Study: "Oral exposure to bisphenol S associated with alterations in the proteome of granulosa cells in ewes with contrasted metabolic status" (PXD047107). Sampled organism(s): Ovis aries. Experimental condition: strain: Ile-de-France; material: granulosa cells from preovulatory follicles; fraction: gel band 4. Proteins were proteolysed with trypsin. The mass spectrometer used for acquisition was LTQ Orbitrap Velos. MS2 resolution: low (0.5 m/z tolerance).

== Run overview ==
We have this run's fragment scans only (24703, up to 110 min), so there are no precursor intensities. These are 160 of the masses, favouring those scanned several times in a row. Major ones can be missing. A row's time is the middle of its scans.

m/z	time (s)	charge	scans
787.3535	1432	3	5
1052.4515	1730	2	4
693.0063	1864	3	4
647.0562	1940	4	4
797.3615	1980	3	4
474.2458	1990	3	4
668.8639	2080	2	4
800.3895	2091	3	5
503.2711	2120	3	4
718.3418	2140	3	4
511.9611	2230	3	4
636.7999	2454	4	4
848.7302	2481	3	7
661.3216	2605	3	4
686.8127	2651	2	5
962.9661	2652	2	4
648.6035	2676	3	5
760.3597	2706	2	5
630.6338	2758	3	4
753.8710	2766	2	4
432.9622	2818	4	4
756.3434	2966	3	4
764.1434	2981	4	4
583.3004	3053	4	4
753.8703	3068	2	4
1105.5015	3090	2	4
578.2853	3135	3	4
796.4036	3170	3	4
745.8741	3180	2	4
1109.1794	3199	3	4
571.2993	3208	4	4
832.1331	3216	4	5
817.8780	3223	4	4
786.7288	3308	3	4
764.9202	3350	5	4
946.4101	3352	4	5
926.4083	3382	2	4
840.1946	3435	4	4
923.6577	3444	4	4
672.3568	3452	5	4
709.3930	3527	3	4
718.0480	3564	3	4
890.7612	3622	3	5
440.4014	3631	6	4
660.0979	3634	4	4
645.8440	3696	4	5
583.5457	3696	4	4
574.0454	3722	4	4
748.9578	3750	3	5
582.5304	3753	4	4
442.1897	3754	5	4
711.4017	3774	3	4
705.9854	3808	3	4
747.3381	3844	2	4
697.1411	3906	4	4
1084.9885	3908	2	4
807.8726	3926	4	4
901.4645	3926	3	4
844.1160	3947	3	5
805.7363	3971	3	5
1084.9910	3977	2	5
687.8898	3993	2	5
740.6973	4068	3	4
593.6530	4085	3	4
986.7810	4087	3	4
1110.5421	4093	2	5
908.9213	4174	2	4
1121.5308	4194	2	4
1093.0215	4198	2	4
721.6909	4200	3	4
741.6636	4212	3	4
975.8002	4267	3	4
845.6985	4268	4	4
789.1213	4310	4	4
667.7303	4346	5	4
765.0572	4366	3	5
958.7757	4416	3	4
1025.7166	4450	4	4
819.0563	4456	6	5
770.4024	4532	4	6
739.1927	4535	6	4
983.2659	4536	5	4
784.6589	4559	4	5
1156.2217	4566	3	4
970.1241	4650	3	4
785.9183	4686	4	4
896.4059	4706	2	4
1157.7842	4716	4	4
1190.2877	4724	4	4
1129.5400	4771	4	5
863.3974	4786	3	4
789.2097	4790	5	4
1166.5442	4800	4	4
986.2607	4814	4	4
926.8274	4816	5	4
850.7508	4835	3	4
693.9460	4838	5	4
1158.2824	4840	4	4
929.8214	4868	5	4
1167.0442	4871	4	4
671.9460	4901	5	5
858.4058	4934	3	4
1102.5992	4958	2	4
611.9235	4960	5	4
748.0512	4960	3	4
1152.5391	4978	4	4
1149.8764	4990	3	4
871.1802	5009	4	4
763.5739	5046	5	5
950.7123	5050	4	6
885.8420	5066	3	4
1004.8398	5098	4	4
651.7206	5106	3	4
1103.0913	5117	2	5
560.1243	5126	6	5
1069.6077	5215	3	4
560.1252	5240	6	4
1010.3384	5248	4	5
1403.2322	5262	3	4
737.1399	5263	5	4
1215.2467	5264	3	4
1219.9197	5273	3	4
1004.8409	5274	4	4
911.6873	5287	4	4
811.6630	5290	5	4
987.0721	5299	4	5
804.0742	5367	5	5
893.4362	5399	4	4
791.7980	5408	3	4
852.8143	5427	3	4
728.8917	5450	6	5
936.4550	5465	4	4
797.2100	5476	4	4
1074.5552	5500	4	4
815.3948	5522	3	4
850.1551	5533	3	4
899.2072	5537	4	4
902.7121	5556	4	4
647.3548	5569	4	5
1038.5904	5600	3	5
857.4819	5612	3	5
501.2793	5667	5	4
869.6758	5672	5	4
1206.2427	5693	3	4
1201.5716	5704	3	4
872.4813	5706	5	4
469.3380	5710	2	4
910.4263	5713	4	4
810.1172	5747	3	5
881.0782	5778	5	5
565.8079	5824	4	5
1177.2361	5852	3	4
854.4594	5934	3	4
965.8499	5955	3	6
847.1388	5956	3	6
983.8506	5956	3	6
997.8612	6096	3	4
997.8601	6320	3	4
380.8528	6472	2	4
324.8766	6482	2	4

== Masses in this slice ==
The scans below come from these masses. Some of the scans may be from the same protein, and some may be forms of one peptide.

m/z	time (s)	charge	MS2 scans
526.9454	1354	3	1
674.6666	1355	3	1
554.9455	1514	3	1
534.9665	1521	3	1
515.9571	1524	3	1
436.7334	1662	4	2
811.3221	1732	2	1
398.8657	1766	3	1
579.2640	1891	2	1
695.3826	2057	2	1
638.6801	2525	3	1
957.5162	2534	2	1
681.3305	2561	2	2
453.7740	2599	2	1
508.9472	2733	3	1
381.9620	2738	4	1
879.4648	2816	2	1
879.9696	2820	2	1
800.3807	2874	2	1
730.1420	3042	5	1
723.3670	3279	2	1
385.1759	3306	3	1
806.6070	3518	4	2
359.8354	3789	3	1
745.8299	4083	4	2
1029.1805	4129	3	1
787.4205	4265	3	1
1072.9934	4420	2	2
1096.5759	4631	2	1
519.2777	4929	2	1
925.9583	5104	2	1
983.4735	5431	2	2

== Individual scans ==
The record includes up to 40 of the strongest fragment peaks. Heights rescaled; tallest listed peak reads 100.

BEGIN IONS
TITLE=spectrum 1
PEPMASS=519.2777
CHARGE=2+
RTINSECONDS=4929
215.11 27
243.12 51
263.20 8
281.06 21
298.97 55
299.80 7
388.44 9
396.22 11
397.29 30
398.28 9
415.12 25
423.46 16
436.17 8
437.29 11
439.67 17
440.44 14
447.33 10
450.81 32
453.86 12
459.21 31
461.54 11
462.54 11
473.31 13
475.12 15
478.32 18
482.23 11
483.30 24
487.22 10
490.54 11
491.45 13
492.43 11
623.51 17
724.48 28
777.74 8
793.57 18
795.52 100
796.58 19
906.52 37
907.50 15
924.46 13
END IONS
Peak annotations: y3 +E[Cation:Na]LI = 396.22, y5 +IN = 623.51, y6 +T = 724.48, y7 +A = 795.52, y8 +E = 924.46, b2 +LE = 243.12, b4 +AT = 415.12, b7 +INE[Cation:Na] = 793.57, b8 +L = 906.52, b4-H2O = 397.29, a2 = 215.11, b4-H2O 13C = 398.28, y7 13C = 796.58, b8 13C = 907.50
Top hit: LEATINELI plus a sodium ion in place of a proton (+21.982 Da), site not determined (confidence 90%)

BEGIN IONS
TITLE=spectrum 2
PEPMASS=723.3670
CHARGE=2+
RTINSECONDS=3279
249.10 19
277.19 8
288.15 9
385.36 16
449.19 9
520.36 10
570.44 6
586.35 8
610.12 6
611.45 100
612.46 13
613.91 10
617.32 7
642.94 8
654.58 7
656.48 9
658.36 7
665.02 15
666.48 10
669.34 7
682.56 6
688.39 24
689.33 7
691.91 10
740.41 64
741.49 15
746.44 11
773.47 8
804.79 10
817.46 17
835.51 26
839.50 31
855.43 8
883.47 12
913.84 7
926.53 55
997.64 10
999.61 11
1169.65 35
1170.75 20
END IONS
Peak annotations: y2 +LR = 288.15, y3 +P = 385.36, y5 +PE = 611.45, y6 +E = 740.41, y7 +V = 839.50, y8 +S = 926.53, y9 +A = 997.64, y11 +GD = 1169.65, b2 +YL = 277.19, b4 +GD = 449.19, b5 +A = 520.36, b8 +SVE = 835.51, b7-H2O = 688.39, b8-H2O = 817.46, a2 = 249.10, y5 13C = 612.46, b7-H2O 13C = 689.33, y6 13C = 741.49, y11 13C = 1170.75
Top hit: YLGDASVEPEPLR (confidence 99%)

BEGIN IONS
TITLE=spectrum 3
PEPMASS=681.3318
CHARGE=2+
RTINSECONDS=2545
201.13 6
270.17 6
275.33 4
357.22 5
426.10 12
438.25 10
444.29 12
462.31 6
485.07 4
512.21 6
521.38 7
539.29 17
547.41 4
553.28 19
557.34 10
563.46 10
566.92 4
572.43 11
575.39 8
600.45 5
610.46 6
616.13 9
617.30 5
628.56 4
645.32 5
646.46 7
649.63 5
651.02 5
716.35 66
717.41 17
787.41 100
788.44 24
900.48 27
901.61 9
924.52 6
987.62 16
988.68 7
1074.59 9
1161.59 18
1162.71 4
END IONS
Peak annotations: y3 +AGK = 275.33, y4 +Y = 438.25, y5 +D = 553.28, y6 +Y = 716.35, y7 +A = 787.41, y8 +I = 900.48, y9 +S = 987.62, y10 +S = 1074.59, y11 +S = 1161.59, b2 +LS = 201.13, b5 +SSS = 462.31, b6 +I = 575.39, b7 +A = 646.46, b9 +YD = 924.52, y11-H2O(2+) = 572.43, y12-H2O(2+) = 616.13, b3-H2O = 270.17, b4-H2O = 357.22, b5-H2O = 444.29, b6-H2O = 557.34, a6 = 547.41, y6 13C = 717.41, y7 13C = 788.44, y8 13C = 901.61, y9 13C = 988.68, y11 13C = 1162.71
Top hit: LSSSSIAYDYAGK (confidence 99%)

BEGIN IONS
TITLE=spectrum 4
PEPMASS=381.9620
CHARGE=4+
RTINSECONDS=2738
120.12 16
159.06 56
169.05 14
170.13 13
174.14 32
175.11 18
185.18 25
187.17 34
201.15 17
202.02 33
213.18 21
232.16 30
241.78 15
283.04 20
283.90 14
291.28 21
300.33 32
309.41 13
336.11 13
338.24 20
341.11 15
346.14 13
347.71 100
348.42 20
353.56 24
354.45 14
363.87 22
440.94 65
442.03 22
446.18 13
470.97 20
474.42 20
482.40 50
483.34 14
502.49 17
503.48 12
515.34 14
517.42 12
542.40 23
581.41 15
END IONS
Peak annotations: y2 +GR = 232.16, y4 +IH = 482.40, y4(2+) = 241.78, y5 +V = 581.41, y6(2+) +L = 347.71, y7(2+) +W = 440.94, b2 +NS = 202.02, a2 = 174.14, immonium W = 159.06, y4 13C = 483.34
Top hit: NSSKDIWLVIHGR (confidence 99%)

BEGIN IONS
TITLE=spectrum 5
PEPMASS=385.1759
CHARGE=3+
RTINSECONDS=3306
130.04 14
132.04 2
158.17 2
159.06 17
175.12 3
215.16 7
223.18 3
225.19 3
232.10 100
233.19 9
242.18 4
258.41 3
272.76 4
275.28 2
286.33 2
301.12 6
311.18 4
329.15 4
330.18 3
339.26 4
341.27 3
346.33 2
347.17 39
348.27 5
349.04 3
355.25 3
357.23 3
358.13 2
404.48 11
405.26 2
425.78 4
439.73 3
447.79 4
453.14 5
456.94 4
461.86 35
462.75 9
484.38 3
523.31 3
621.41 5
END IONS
Peak annotations: y1 +R = 175.12, y2 +G = 232.10, b8(2+) = 461.86, b7(2+) or y7-H2O(2+) = 404.48
Top hit: EVVEEAENGR with a sodium ion in place of a proton (+21.982 Da) (unlocalised) (confidence 55%)

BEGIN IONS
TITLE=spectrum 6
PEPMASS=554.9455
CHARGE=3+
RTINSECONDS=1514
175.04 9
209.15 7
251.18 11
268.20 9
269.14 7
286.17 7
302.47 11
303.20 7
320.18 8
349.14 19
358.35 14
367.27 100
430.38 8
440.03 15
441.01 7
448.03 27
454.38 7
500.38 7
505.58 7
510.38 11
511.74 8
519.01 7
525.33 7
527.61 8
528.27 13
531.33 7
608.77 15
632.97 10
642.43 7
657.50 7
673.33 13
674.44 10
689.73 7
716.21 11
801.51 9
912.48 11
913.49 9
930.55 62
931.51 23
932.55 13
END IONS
Peak annotations: none made
Top hit: unidentified

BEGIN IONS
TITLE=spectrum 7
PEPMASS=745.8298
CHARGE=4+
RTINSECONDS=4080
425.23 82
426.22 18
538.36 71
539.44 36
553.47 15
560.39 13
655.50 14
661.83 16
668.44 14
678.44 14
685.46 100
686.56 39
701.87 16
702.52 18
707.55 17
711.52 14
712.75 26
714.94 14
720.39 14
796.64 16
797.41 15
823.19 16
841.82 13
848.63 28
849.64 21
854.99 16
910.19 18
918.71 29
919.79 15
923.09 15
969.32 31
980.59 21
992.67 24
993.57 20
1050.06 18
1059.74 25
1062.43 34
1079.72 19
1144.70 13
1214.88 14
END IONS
Peak annotations: y3 +YSR = 425.23, y4 +L = 538.36, y5 +F = 685.46, y6 +Y = 848.63, y8 +GS = 992.67, y12(2+) = 714.94, b6-H2O or y5-NH3 = 668.44, y3 13C = 426.22, y5 13C = 686.56
Top hit: QPESEDKYGTTTSQLDADGSYFLYSR + a sodium ion in place of a proton (+21.982 Da) (site open) (confidence 40%)

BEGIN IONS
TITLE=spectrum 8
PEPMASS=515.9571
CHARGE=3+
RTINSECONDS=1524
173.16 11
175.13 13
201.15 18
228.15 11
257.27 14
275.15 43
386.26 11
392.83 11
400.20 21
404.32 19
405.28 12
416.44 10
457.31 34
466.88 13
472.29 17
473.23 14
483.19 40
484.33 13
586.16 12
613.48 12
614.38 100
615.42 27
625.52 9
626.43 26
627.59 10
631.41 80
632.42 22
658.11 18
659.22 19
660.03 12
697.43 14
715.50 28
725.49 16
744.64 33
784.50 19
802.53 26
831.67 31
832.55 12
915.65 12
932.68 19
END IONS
Peak annotations: y2 +KK = 275.15, y3 +E = 404.32, y5 +NL = 631.41, y6 +L = 744.64, y7 +S = 831.67, y7(2+) = 416.44, y8 +T = 932.68, y8(2+) = 466.88, b3 +RNE = 400.20, b5 +TL = 614.38, b6 +T = 715.50, b7 +S = 802.53, b8 +L = 915.65, y2-H2O = 257.27, y3-H2O = 386.26, y5-H2O = 613.48, b4-H2O = 483.19, b6-H2O = 697.43, b7-H2O = 784.50, b7-H2O(2+) = 392.83, b5 13C = 615.42, y5 13C = 632.42, y7 13C = 832.55
Top hit: RNETLTSLNLEKK (confidence 99%)

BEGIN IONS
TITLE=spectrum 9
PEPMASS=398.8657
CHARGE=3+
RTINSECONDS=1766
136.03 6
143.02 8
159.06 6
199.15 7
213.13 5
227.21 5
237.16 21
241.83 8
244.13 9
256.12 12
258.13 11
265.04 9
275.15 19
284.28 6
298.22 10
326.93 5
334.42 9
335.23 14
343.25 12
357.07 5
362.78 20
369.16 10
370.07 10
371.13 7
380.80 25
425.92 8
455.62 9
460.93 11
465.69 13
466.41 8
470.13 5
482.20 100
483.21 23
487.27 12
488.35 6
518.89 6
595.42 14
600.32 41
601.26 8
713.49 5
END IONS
Peak annotations: y2 +C[Carbamidomethyl]R = 335.23, y3 +F = 482.20, y3(2+) = 241.83, y4 +I = 595.42, y4(2+) = 298.22, y7(2+) +PDL = 460.93, b2 +HH = 275.15, b4 +PD = 487.27, b4(2+) = 244.13, b5 +L = 600.32, b6 +I = 713.49, y3 13C = 483.21, b5 13C = 601.26
Top hit: HHPDLIFC[Carbamidomethyl]R (confidence 80%)

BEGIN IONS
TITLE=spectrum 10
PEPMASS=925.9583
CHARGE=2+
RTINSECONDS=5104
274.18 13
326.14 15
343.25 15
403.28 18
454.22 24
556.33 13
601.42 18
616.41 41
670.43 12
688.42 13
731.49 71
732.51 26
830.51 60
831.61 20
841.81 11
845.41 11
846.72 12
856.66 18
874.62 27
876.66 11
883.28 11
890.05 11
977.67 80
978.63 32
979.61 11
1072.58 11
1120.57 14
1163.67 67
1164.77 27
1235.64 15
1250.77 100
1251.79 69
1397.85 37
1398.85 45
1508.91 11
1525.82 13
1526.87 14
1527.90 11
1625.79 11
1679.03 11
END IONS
Peak annotations: y2 +VR = 274.18, y3 +E = 403.28, y5 +NV = 616.41, y6 +D = 731.49, y7 +V = 830.51, y8 +F = 977.67, y9 +W = 1163.67, y10 +S = 1250.77, y11 +F = 1397.85, y12 +Q = 1525.82, b3 +PEV = 326.14, b4 +Q = 454.22, b5 +F = 601.42, b6 +S = 688.42, b7 +W = 874.62, b9 +FV = 1120.57, b10 +D = 1235.64, b6-H2O = 670.43, y6 13C = 732.51, y7 13C = 831.61, y8 13C = 978.63, y9 13C = 1164.77, y10 13C = 1251.79, y12 13C = 1526.87
Top hit: PEVQFSWFVDNVEVR (confidence 99%)

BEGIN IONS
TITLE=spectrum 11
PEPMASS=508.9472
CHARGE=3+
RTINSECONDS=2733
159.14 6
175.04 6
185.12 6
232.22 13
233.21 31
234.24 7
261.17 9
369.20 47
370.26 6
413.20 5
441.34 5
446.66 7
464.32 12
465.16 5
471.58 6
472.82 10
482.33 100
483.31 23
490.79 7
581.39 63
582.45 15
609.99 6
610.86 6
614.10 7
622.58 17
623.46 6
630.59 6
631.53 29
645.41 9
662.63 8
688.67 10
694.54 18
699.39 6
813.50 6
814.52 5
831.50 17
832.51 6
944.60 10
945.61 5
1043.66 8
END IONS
Same neutral mass as scan 4, in a different charge state and at about the same time. The peaks in common include that scan's y2, y4 and y5.
Peak annotations: y2 +GR = 232.22, y3 +H = 369.20, y4 +I = 482.33, y5 +V = 581.39, y6 +L = 694.54, y11(2+) = 662.63, b6 = 645.41, b7 +W = 831.50, b8 +L = 944.60, b8(2+) = 472.82, b9 +V = 1043.66, y10-H2O(2+) = 609.99, b7-H2O = 813.50, a3 = 261.17, immonium W = 159.14, y3 13C = 370.26, y4 13C = 483.31, y5 13C = 582.45, b7 13C = 832.51, b8 13C = 945.61
Top hit: NSSKDIWLVIHGR (confidence 99%)

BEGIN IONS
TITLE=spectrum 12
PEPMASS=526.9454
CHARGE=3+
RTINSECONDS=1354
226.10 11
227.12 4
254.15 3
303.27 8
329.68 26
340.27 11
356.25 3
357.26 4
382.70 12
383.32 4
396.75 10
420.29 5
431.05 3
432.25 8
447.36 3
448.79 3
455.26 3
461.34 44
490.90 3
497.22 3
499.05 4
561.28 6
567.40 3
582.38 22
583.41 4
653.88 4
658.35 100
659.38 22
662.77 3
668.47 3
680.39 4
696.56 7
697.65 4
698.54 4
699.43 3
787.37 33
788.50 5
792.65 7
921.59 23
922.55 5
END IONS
Peak annotations: y2 +QR = 303.27, y3 +E = 432.25, y4 +E = 561.28, y5 +P = 658.35, y5(2+) = 329.68, y6 +E = 787.37, b3 +VTR = 357.26, b5 +PQ = 582.38, b7 +PL = 792.65, b7(2+) = 396.75, b8 +E = 921.59, b8(2+) = 461.34, b6(2+) or b3-NH3 = 340.27, b5 13C = 583.41, y5 13C = 659.38, y6 13C = 788.50, b8 13C = 922.55
Top hit: VTRPQPLEPEEQR (confidence 99%)

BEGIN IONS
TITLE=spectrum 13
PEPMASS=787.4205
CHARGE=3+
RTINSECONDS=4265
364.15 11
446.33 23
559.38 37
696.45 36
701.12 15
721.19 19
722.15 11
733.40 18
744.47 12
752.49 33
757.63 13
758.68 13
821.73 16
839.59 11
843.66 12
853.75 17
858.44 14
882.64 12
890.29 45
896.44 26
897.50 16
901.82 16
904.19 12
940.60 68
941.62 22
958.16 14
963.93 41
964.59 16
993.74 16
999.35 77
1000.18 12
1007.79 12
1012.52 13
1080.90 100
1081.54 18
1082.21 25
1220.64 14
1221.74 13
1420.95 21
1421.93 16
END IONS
Peak annotations: y4 = 446.33, y5 +L = 559.38, y6 +H = 696.45, y7 +F = 843.66, y8 +P = 940.60, y14(2+) = 733.40, y17(2+) +SAR = 890.29, y18(2+) +F = 963.93, y19(2+) +A = 999.35, y20(2+) +Y = 1080.90, b3 +TVY = 364.15, b8 = 896.44, b17(2+) = 901.82, b18(2+) +L = 958.16, b19(2+) +A = 993.74, b8 13C = 897.50, y8 13C = 941.62
Top hit: TVYAFSARPLAGGEPFHLASLR (confidence 99%)

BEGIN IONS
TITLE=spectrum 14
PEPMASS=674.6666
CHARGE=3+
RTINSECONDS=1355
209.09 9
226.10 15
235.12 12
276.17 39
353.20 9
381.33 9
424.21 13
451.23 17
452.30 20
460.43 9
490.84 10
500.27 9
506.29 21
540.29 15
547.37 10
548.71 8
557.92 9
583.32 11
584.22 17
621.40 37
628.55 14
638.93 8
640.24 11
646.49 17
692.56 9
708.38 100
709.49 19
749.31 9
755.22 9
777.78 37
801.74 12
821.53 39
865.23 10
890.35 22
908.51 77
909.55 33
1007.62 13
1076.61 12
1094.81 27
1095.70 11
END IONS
Peak annotations: y2 +TR = 276.17, y4 +TE = 506.29, y5 +D = 621.40, y6 +S = 708.38, y7 +L = 821.53, y8 +S = 908.51, y9 +V = 1007.62, y14(2+) = 777.78, y17(2+) +GPA = 890.35, b11(2+) = 557.92, b16(3+) = 540.29, b17(3+) +E = 583.32, y10-H2O = 1076.61, b5-H2O = 451.23, b5-NH3 = 452.30, b14-H2O(2+) = 692.56, b17-H2O(2+) = 865.23, y6 13C = 709.49, y8 13C = 909.55
Top hit: QDGPAPKPHSVSLSDTETR (confidence 99%)

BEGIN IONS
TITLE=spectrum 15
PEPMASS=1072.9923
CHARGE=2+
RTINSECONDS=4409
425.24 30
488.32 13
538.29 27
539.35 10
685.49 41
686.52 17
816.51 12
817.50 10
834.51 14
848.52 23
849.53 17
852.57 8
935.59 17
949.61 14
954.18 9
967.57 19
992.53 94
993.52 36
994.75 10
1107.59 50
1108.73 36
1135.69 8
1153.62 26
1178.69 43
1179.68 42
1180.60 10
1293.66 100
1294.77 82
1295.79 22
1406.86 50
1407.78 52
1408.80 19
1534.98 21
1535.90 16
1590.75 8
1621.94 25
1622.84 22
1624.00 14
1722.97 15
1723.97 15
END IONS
Peak annotations: y3 +YSR = 425.24, y4 +L = 538.29, y5 +F = 685.49, y6 +Y = 848.52, y7 +S = 935.59, y8 +G = 992.53, y9 +D = 1107.59, y10 +A = 1178.69, y11 +D = 1293.66, y12 +L = 1406.86, y13 +Q = 1534.98, y14 +S = 1621.94, y15 +T = 1722.97, b8 = 852.57, b9 +D = 967.57, b11 +AD = 1153.62, y17-H2O(2+) = 954.18, b8-H2O = 834.51, b9-H2O = 949.61, b11-H2O = 1135.69, b15-NH3 = 1590.75, y4 13C = 539.35, y5 13C = 686.52, y8 13C = 993.52, y9 13C = 1108.73, y11 13C = 1294.77, y12 13C = 1407.78, y13 13C = 1535.90, y14 13C = 1622.84, y15 13C = 1723.97
Top hit: YGTTTSQLDADGSYFLYSR (confidence 99%)

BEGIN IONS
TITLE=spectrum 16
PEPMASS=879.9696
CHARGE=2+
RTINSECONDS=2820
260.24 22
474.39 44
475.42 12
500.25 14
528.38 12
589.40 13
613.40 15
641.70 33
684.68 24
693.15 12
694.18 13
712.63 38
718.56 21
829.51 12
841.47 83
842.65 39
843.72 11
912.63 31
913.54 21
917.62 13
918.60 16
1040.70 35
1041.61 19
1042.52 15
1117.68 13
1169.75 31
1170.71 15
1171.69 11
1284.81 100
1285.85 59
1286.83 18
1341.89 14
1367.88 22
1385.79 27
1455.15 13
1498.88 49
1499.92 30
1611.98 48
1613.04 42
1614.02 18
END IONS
Peak annotations: y2 +LK = 260.24, y4 +TI = 474.39, y5 +D = 589.40, y6 +E = 718.56, y8 +AQ = 917.62, y10 +AE = 1117.68, b4 = 528.38, b5 +L = 641.70, b6 +A = 712.63, b7 +E = 841.47, b8 +A = 912.63, b9 +Q = 1040.70, b10 +E = 1169.75, b11 +D = 1284.81, b12 +T = 1385.79, b13 +I = 1498.88, b14 +L = 1611.98, y7-NH3 = 829.51, y12-H2O = 1341.89, b12-H2O = 1367.88, a6 or b12-H2O(2+) = 684.68, y4 13C = 475.42, b7 13C = 842.65, b8 13C = 913.54, b9 13C = 1041.61, b10 13C = 1170.71, b11 13C = 1285.85, b13 13C = 1499.92, b14 13C = 1613.04
Top hit: IERELAEAQEDTILK selected as M+1 (confidence 99%)

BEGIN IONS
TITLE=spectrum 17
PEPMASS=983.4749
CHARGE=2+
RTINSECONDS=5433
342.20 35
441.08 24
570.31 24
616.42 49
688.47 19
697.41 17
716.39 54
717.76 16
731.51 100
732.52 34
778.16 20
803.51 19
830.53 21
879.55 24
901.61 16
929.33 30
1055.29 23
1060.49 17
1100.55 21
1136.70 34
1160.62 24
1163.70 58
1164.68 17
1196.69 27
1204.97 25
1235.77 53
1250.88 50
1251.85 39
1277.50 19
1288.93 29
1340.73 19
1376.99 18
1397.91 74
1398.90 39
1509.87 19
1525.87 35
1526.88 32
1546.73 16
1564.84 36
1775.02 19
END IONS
Compared with scan 10, this peptide measures about 115.03 Da heavier. The peaks in common include scan 10's y5, y6, y7, y9, y10, y11 and y12. Moved by the same mass: scan 10's b5 to 716.39 (b6 here), b6 to 803.51 (b7 here), b9 to 1235.77 (b10 here).
Peak annotations: y5 = 616.42, y6 +D = 731.51, y7 +V = 830.53, y9 +WF = 1163.70, y10 +S = 1250.88, y11 +F = 1397.91, y12 +Q = 1525.87, b3 +DPE = 342.20, b6 +VQF = 716.39, b7 +S = 803.51, b9 +WF = 1136.70, b10 +V = 1235.77, b13-NH3 = 1546.73, b15-NH3 = 1775.02, a6 = 688.47, y6 13C = 732.52, y9 13C = 1164.68, y10 13C = 1251.85, y11 13C = 1398.90, y12 13C = 1526.88
Top hit: DPEVQFSWFVDNVEVR (confidence 99%)

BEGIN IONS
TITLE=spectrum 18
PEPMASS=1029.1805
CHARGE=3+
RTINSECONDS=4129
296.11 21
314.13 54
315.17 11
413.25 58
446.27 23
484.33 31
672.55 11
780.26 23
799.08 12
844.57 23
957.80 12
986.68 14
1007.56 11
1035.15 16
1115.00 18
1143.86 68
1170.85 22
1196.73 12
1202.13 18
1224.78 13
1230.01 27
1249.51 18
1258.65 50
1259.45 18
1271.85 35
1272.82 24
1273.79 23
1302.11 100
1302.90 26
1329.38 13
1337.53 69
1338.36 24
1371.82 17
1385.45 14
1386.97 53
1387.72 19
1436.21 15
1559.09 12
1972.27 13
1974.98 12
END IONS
Peak annotations: y4 = 446.27, y7 +RLE = 844.57, y8 +Y = 1007.56, y9 +Y = 1170.85, y10 +T = 1271.85, y13 +TSV = 1559.09, y13(2+) = 780.26, y17 = 1972.27, y17(2+) = 986.68, y19(2+) +KE = 1115.00, y20(2+) +G = 1143.86, y22(2+) +GD = 1230.01, y24(2+) +SG = 1302.11, y25(2+) +A = 1337.53, y26(2+) +V = 1386.97, y27(2+) +V = 1436.21, b3 +[Acetyl]-ATV = 314.13, b4 +V = 413.25, b5 +A = 484.33, b26(2+) = 1385.45, b3-H2O = 296.11, b13-H2O = 1224.78, y23-H2O(2+) or y23-NH3(2+) = 1249.51, y10 13C = 1272.82
Top hit: [Acetyl]-ATVVASGGDGKEQGVETSVTYYRLEEVAK (confidence 99%)

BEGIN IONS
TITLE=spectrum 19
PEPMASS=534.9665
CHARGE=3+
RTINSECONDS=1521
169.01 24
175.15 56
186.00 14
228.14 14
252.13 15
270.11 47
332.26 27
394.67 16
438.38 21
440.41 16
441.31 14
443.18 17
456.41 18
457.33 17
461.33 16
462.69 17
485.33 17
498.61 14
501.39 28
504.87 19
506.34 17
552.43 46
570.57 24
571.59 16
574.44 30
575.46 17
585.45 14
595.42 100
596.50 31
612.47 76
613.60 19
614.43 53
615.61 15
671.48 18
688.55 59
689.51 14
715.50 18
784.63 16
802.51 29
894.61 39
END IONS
Relative to scan 8, this peptide measures about 57.03 Da heavier. Shared peaks include that scan's b5, b6 and b7. Moved by the same mass: that scan's y2 to 332.26, y3 to 461.33, y5 to 688.55.
Peak annotations: y2 +K[Carbamidomethyl]K = 332.26, y3 +E = 461.33, y4 +L = 574.44, y5 +N = 688.55, b4 = 501.39, b5 +L = 614.43, b6 +T = 715.50, b7 +S = 802.51, y5-NH3 = 671.48, b9-H2O(2+) = 506.34, b5 13C = 615.61, y5 13C = 689.51
Top hit: RNETLTSLNLEK[Carbamidomethyl]K (confidence 65%); else RNETLTSLNLEKK[Carbamidomethyl] (confidence 5%)

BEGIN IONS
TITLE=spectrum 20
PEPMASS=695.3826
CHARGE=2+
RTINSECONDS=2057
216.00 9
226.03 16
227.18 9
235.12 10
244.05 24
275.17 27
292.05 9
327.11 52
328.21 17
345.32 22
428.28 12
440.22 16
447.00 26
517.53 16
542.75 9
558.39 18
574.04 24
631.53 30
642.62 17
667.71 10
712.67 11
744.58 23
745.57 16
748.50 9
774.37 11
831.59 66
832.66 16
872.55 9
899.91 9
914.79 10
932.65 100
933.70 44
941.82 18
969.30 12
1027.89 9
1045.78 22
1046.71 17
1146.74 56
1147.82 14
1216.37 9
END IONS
Against scan 8, the neutral mass is about 156.10 Da lighter. The peaks in common include that scan's y2, y5, y6, y7 and y8. Moved by the same mass: that scan's b3 to 244.05 (b2 here).
Peak annotations: y2 +KK = 275.17, y4 +LE = 517.53, y5 +N = 631.53, y6 +L = 744.58, y7 +S = 831.59, y8 +T = 932.65, y9 +L = 1045.78, y10 +T = 1146.74, y10(2+) = 574.04, b2 +NE = 244.05, b3 +T = 345.32, b2-H2O = 226.03, b3-H2O = 327.11, b4-H2O = 440.22, a2 = 216.00, y7 13C = 832.66, y8 13C = 933.70, y9 13C = 1046.71, y10 13C = 1147.82
Top hit: NETLTSLNLEKK (confidence 99%)

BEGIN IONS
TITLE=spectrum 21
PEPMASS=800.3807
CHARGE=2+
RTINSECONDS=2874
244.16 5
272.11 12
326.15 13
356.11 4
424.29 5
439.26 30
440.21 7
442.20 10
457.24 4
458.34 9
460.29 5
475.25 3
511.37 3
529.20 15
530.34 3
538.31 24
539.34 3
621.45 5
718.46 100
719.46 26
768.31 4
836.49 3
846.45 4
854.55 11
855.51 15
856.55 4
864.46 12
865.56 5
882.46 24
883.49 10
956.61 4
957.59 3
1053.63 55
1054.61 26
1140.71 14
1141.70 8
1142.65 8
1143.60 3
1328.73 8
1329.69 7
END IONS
Peak annotations: y2 +PR = 272.11, y3 +W = 458.34, y4 +Y = 621.45, y5 +P = 718.46, y6 +H = 855.51, y7 +T = 956.61, y8 +P = 1053.63, y9 +S = 1140.71, b4 = 460.29, b8 = 882.46, b10 +PY = 1142.65, b11 +W = 1328.73, b4-H2O = 442.20, b5-H2O = 529.20, b8-H2O = 864.46, a8 = 854.55, y5 13C = 719.46, y6 13C = 856.55, b8 13C = 883.49, y8 13C = 1054.61, y9 13C = 1141.70, b10 13C = 1143.60, b11 13C = 1329.69
Top hit: [Acetyl]-TTNTSPTHPYWPR (confidence 99%)

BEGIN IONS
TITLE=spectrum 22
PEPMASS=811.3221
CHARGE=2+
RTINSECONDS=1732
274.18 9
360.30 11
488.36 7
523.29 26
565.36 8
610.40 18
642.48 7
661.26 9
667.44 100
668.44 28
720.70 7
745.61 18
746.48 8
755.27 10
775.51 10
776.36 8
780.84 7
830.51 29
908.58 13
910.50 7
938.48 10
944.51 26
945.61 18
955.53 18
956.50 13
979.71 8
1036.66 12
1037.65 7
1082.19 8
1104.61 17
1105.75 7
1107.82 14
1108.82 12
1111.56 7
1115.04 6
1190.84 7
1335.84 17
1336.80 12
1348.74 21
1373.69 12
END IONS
Peak annotations: y3 +QGR = 360.30, y4 +Y = 523.29, y5 +S = 610.40, y6 +G = 667.44, y7 +Y = 830.51, y8 +N = 944.51, y9 +C[Carbamidomethyl] = 1104.61, y11 +DE = 1348.74, b2 +IC[Carbamidomethyl] = 274.18, b7 = 955.53, b5-NH3 = 661.26, b7-NH3 = 938.48, y6 13C = 668.44, y8 13C = 945.61, b7 13C = 956.50, y9 13C = 1105.75
Top hit: IC[Carbamidomethyl]DEC[Carbamidomethyl]NYGSYQGR (confidence 99%)

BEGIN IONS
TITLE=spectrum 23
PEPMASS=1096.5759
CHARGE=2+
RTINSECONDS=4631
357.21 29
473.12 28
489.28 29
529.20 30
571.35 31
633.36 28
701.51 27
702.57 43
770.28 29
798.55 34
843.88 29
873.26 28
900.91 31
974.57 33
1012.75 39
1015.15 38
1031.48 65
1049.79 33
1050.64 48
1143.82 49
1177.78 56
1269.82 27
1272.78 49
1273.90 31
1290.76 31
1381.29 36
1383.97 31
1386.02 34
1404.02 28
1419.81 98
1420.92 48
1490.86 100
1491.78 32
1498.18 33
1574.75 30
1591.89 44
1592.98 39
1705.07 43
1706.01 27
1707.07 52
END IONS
Peak annotations: y6 = 702.57, y10 = 1143.82, y11 +E = 1272.78, b11 = 1177.78, b12 +L = 1290.76, b13 +E = 1419.81, b14 +A = 1490.86, b15 +T = 1591.89, b16 +I = 1705.07, b18(2+) +NE = 974.57, y3-NH3 = 357.21, y11 13C = 1273.90, b13 13C = 1420.92, b14 13C = 1491.78, b15 13C = 1592.98, b16 13C = 1706.01
Top hit: VSEFSGANKEKLEATINELI (confidence 99%)

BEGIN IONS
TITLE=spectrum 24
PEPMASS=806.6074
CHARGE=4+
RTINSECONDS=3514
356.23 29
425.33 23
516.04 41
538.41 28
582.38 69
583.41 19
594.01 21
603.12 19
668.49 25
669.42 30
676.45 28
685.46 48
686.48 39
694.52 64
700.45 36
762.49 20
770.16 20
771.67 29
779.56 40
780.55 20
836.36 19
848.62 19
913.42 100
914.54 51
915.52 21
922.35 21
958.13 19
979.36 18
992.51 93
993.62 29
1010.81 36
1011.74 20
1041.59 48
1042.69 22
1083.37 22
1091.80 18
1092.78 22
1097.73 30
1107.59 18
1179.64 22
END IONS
Peak annotations: y3 +YSR = 425.33, y4 +L = 538.41, y5 +F = 685.46, y6 +Y = 848.62, y8 +GS = 992.51, y9 +D = 1107.59, y18(2+) = 1010.81, b3 +ARQ = 356.23, b5 +PE = 582.38, b6 +S = 669.42, b8 +ED = 913.42, b9 +K = 1041.59, b10(2+) +Y = 603.12, y5-NH3 = 668.49, b22-H2O(2+) = 1179.64, b16(3+) or b10-H2O(2+) = 594.01, b5 13C = 583.41, b8 13C = 914.54, y8 13C = 993.62, b9 13C = 1042.69
Top hit: ARQPESEDKYGTTTSQLDADGSYFLYSR with a calcium ion in place of two protons (+37.947 Da); the site is not settled (confidence 40%)

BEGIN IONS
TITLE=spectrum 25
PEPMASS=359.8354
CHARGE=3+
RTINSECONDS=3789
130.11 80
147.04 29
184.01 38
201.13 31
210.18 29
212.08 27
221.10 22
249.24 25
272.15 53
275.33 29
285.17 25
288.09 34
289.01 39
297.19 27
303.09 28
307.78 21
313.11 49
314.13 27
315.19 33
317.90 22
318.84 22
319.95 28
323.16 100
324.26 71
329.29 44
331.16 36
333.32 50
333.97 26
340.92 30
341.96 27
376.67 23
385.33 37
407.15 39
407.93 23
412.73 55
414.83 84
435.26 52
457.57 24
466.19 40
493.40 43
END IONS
Peak annotations: none made
Top hit: no confident match

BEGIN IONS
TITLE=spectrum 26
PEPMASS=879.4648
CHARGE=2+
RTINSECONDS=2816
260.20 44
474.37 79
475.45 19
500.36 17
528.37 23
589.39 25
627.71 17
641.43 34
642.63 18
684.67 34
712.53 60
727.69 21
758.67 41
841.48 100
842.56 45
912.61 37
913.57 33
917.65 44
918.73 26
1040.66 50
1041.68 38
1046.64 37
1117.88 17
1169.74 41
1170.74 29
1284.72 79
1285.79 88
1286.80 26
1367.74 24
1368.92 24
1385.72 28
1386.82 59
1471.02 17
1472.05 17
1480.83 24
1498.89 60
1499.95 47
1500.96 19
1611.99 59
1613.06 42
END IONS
Peak annotations: y2 +LK = 260.20, y4 +TI = 474.37, y5 +D = 589.39, y8 +AQE = 917.65, y9 +E = 1046.64, y10 +A = 1117.88, y13(2+) +REL = 758.67, b4 = 528.37, b5 +L = 641.43, b6 +A = 712.53, b7 +E = 841.48, b8 +A = 912.61, b9 +Q = 1040.66, b10 +E = 1169.74, b11 +D = 1284.72, b12 +T = 1385.72, b13 +I = 1498.89, b14 +L = 1611.99, b12-H2O = 1367.74, b13-H2O = 1480.83, a4 = 500.36, y4 13C = 475.45, b5 13C = 642.63, b7 13C = 842.56, y8 13C = 918.73, b9 13C = 1041.68, b10 13C = 1170.74, b13 13C = 1499.95, b14 13C = 1613.06
Top hit: IERELAEAQEDTILK (confidence 99%)

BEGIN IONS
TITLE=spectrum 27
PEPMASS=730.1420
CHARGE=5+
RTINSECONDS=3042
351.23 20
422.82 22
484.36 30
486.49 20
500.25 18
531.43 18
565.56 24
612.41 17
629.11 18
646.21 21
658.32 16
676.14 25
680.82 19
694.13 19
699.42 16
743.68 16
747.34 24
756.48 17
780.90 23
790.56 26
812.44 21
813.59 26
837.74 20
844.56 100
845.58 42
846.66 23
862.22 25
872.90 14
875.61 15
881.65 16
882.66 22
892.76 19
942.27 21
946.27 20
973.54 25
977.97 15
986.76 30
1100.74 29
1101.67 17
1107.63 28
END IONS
Peak annotations: y16(2+) = 977.97, b4 = 484.36, b5 +K = 612.41, b7 +NS = 813.59, b8(2+) +W = 500.25, b15(2+) = 882.66, y5-H2O = 658.32, b3-H2O = 351.23, b10(2+) or y15(3+) = 629.11
Top hit: LRVDKNSWQEGDTYAC[Carbamidomethyl]VVM[Oxidation]HEALHN[Deamidated]HYTQK (confidence 50%); else LRVDKNSWQEGDTYAC[Carbamidomethyl]VVM[Oxidation]HEALHNHYTQ[Deamidated]K (confidence 10%)

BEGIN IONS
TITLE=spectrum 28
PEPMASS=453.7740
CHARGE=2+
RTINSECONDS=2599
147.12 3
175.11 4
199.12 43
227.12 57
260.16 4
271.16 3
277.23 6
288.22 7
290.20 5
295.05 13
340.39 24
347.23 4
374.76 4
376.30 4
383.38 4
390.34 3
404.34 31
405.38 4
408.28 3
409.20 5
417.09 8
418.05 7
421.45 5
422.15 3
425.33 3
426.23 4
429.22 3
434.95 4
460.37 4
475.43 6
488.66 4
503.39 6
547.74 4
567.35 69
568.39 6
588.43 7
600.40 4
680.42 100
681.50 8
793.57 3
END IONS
Peak annotations: y1 +K = 147.12, y4 +SFW = 567.35, y5 +I = 680.42, y6 +L = 793.57, b2 +LL = 227.12, b3 +I = 340.39, b4-H2O = 409.20, a2 = 199.12, y4 13C = 568.39, y5 13C = 681.50
Top hit: LLISFWK (confidence 60%)

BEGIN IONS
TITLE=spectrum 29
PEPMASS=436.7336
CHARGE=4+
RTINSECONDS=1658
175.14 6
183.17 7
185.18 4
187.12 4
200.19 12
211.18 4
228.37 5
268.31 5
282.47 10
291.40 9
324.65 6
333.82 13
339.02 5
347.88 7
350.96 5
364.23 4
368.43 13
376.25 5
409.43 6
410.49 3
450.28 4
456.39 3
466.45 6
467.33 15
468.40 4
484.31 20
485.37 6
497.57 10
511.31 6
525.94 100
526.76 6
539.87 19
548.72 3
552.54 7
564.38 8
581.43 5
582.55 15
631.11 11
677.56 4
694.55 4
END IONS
Peak annotations: y1 +R = 175.14, y6(2+) = 368.43, y8(2+) +EE = 497.57, y9(2+) +G = 525.94, y10(2+) +L = 582.55, y11(2+) +P = 631.11, b4 = 484.31, b5 +P = 581.43, b5(2+) = 291.40, b6 +L = 694.55, b7(2+) +G = 376.25, b4-NH3 = 467.33, b5-NH3 = 564.38, b4-NH3 13C = 468.40, b4 13C = 485.37
Top hit: [Carbamidomethyl]-QKVAPLGEEFREGAR (confidence 30%); else QK[Carbamidomethyl]VAPLGEEFREGAR (confidence 10%)

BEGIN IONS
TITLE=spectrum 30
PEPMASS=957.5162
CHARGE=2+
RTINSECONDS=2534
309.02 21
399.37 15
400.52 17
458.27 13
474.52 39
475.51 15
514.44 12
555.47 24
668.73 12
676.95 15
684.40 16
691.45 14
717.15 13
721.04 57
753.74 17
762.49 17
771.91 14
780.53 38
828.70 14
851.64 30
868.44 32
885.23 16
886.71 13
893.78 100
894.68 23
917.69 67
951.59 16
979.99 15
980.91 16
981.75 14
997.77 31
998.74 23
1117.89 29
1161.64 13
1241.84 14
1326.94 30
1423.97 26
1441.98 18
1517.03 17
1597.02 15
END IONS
Relative to scan 26, this peptide measures about 156.10 Da heavier. Recurring here: that scan's y4, y8 and y10. Shifted by that mass: scan 26's b4 to 684.40 (b5 here), b6 to 868.44 (b7 here), b7 to 997.77 (b8 here).
Peak annotations: y4 = 474.52, y8 = 917.69, y10 +AE = 1117.89, b3 +RIE = 399.37, b4 +R = 555.47, b5 +E = 684.40, b7 +LA = 868.44, b8 +E = 997.77, b12(2+) = 721.04, b6-NH3 = 780.53, b7-NH3 = 851.64, b12-NH3 = 1423.97, y4 13C = 475.51, b8 13C = 998.74
Top hit: RIERELAEAQEDTILK (confidence 90%)

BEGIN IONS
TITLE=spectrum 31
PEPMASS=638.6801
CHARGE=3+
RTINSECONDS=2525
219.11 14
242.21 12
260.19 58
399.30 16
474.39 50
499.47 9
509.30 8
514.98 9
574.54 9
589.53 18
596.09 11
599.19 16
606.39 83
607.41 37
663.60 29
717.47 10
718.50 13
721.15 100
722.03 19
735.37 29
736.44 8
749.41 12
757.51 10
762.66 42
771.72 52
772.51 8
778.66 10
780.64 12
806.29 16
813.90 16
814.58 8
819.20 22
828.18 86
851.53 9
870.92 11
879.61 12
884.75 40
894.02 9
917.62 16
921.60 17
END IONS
The same neutral mass as scan 30, at another charge and at about the same time. Recurring here: that scan's b3, b12(2+), y4 and y8.
Peak annotations: y2 +LK = 260.19, y4 +TI = 474.39, y5 +D = 589.53, y6 +E = 718.50, y8 +AQ = 917.62, y15(2+) = 879.61, b3 +RIE = 399.30, b8(2+) = 499.47, b10(2+) +AQ = 599.19, b11(2+) +E = 663.60, b12(2+) +D = 721.15, b13(2+) +T = 771.72, b14(2+) +I = 828.18, b15(2+) +L = 884.75, b7-NH3 = 851.53, b13-H2O(2+) = 762.66, b14-H2O(2+) = 819.20, a2 or y2-H2O = 242.21, y9-H2O(2+) or b13(3+) = 514.98
Top hit: RIERELAEAQEDTILK (confidence 99%)

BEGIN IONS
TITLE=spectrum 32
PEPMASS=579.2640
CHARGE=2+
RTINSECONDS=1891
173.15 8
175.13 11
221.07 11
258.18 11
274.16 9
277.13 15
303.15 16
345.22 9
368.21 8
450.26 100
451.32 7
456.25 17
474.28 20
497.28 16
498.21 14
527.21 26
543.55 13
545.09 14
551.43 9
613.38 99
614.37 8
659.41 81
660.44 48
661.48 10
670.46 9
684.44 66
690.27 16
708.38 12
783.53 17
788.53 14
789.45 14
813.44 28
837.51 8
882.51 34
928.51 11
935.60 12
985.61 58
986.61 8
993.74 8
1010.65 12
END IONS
Peak annotations: y1 +R = 175.13, y2 +Q = 303.15, y3 +F = 450.26, y4 +Y = 613.38, y5 +A = 684.44, y6 +E = 813.44, y7 +D = 928.51, y8 +G = 985.61, b2 +AT = 173.15, b4 +GD = 345.22, b5 +E = 474.28, b7 +AY = 708.38, b5-H2O = 456.25, b6-H2O = 527.21, b7-H2O = 690.27, b8-H2O = 837.51, y3 13C = 451.32, y4 13C = 614.37, y8 13C = 986.61
Top hit: ATGDEAYFQR (confidence 99%)

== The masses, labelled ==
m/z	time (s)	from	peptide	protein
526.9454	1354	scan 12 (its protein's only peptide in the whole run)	VTRPQPLEPEEQR	DDRGK1 (rests on one peptide)
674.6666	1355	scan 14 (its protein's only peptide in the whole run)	QDGPAPKPHSVSLSDTETR	VAPA (rests on one peptide)
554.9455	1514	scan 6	not assigned	-
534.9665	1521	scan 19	RNETLTSLNLEK[Carbamidomethyl]K (uncertain)	Protein FAM162A (A0A6P3E078), if the peptide is right
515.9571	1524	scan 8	RNETLTSLNLEKK	Protein FAM162A (A0A6P3E078)
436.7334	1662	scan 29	[Carbamidomethyl]-QKVAPLGEEFREGAR (only a guess)	Apolipoprotein A-I (A0A835ZSR3), if the peptide is right
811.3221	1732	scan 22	IC[Carbamidomethyl]DEC[Carbamidomethyl]NYGSYQGR	Uncharacterized protein (A0A6P3E3L9)
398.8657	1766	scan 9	HHPDLIFC[Carbamidomethyl]R (uncertain)	Uncharacterized protein (A0A6P3E3L9), if the peptide is right
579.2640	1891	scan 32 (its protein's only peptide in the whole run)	ATGDEAYFQR	TMEM254 (rests on one peptide)
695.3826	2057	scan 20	NETLTSLNLEKK	Protein FAM162A (A0A6P3E078)
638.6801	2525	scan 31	RIERELAEAQEDTILK	ATP5ME
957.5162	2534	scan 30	RIERELAEAQEDTILK	ATP5ME
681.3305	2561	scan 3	LSSSSIAYDYAGK	Cytochrome c oxidase subunit 7A2-like, mitochondrial (A0A6P3EB29)
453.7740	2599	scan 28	LLISFWK (uncertain)	-
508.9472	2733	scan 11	NSSKDIWLVIHGR	Uncharacterized protein (A0AC11DU49)
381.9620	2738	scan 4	NSSKDIWLVIHGR	Uncharacterized protein (A0AC11DU49)
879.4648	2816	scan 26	IERELAEAQEDTILK	ATP5ME
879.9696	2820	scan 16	IERELAEAQEDTILK selected as M+1	ATP5ME
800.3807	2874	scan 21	[Acetyl]-TTNTSPTHPYWPR	Uncharacterized protein (A0AC11AWY9)
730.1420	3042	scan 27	LRVDKNSWQEGDTYAC[Carbamidomethyl]VVM[Oxidation]HEALHN[Deamidated]HYTQK (uncertain)	Uncharacterized protein (A0AC11DIZ4), if the peptide is right
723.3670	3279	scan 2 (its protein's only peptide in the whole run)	YLGDASVEPEPLR	NADH dehydrogenase [ubiquinone] 1 beta subcomplex subunit 7 (A0A8N7XJH2) (rests on one peptide)
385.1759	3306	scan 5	EVVEEAENGR, carrying a sodium ion in place of a proton (+21.982 Da) at an undetermined site (uncertain)	Prothymosin alpha (A0A6P3YK54), if the peptide is right
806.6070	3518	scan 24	ARQPESEDKYGTTTSQLDADGSYFLYSR with a calcium ion in place of two protons (+37.947 Da); the site is not settled (only a guess)	Uncharacterized protein (A0AC11DIZ4), if the peptide is right
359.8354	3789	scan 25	not assigned	-
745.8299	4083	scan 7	QPESEDKYGTTTSQLDADGSYFLYSR plus a sodium ion in place of a proton (+21.982 Da), site not determined (only a guess)	Uncharacterized protein (A0AC11DIZ4), if the peptide is right
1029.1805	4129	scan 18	[Acetyl]-ATVVASGGDGKEQGVETSVTYYRLEEVAK	Uncharacterized protein (A0AC11DU49)
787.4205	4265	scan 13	TVYAFSARPLAGGEPFHLASLR	GPX1
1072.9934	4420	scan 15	YGTTTSQLDADGSYFLYSR	Uncharacterized protein (A0AC11DIZ4)
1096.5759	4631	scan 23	VSEFSGANKEKLEATINELI	TXN
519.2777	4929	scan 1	LEATINELI with a sodium ion in place of a proton (+21.982 Da) (unlocalised)	TXN
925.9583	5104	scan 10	PEVQFSWFVDNVEVR	Uncharacterized protein (A0AC11DIZ4)
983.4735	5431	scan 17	DPEVQFSWFVDNVEVR	Uncharacterized protein (A0AC11DIZ4)

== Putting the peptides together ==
- Scans 1 and 23: 2 peptides of Thioredoxin (TXN, P50413). These scans cover residues 86-105 of its 105 residues.
- Scans 4, 11 and 18: 2 peptides of Uncharacterized protein (LOC101121621, A0AC11DU49). These scans cover residues 2-30 and 32-44 of its 217 residues.
- Scans 8 and 20: 2 peptides of Protein FAM162A (JEQ12_001419, A0A6P3E078). These scans cover residues 128-140 of its 154 residues. Scan 19 may belong here too.
- Scans 10, 15 and 17: 3 peptides of Uncharacterized protein (A0AC11DIZ4). These scans cover residues 120-135 and 243-261 of its 624 residues. Scans 7, 24 and 27 may belong here too.
- Scans 16, 26, 30 and 31: 2 peptides of Uncharacterized protein (ATP5ME, A0AC11DB92). These scans cover residues 106-121 of its 143 residues.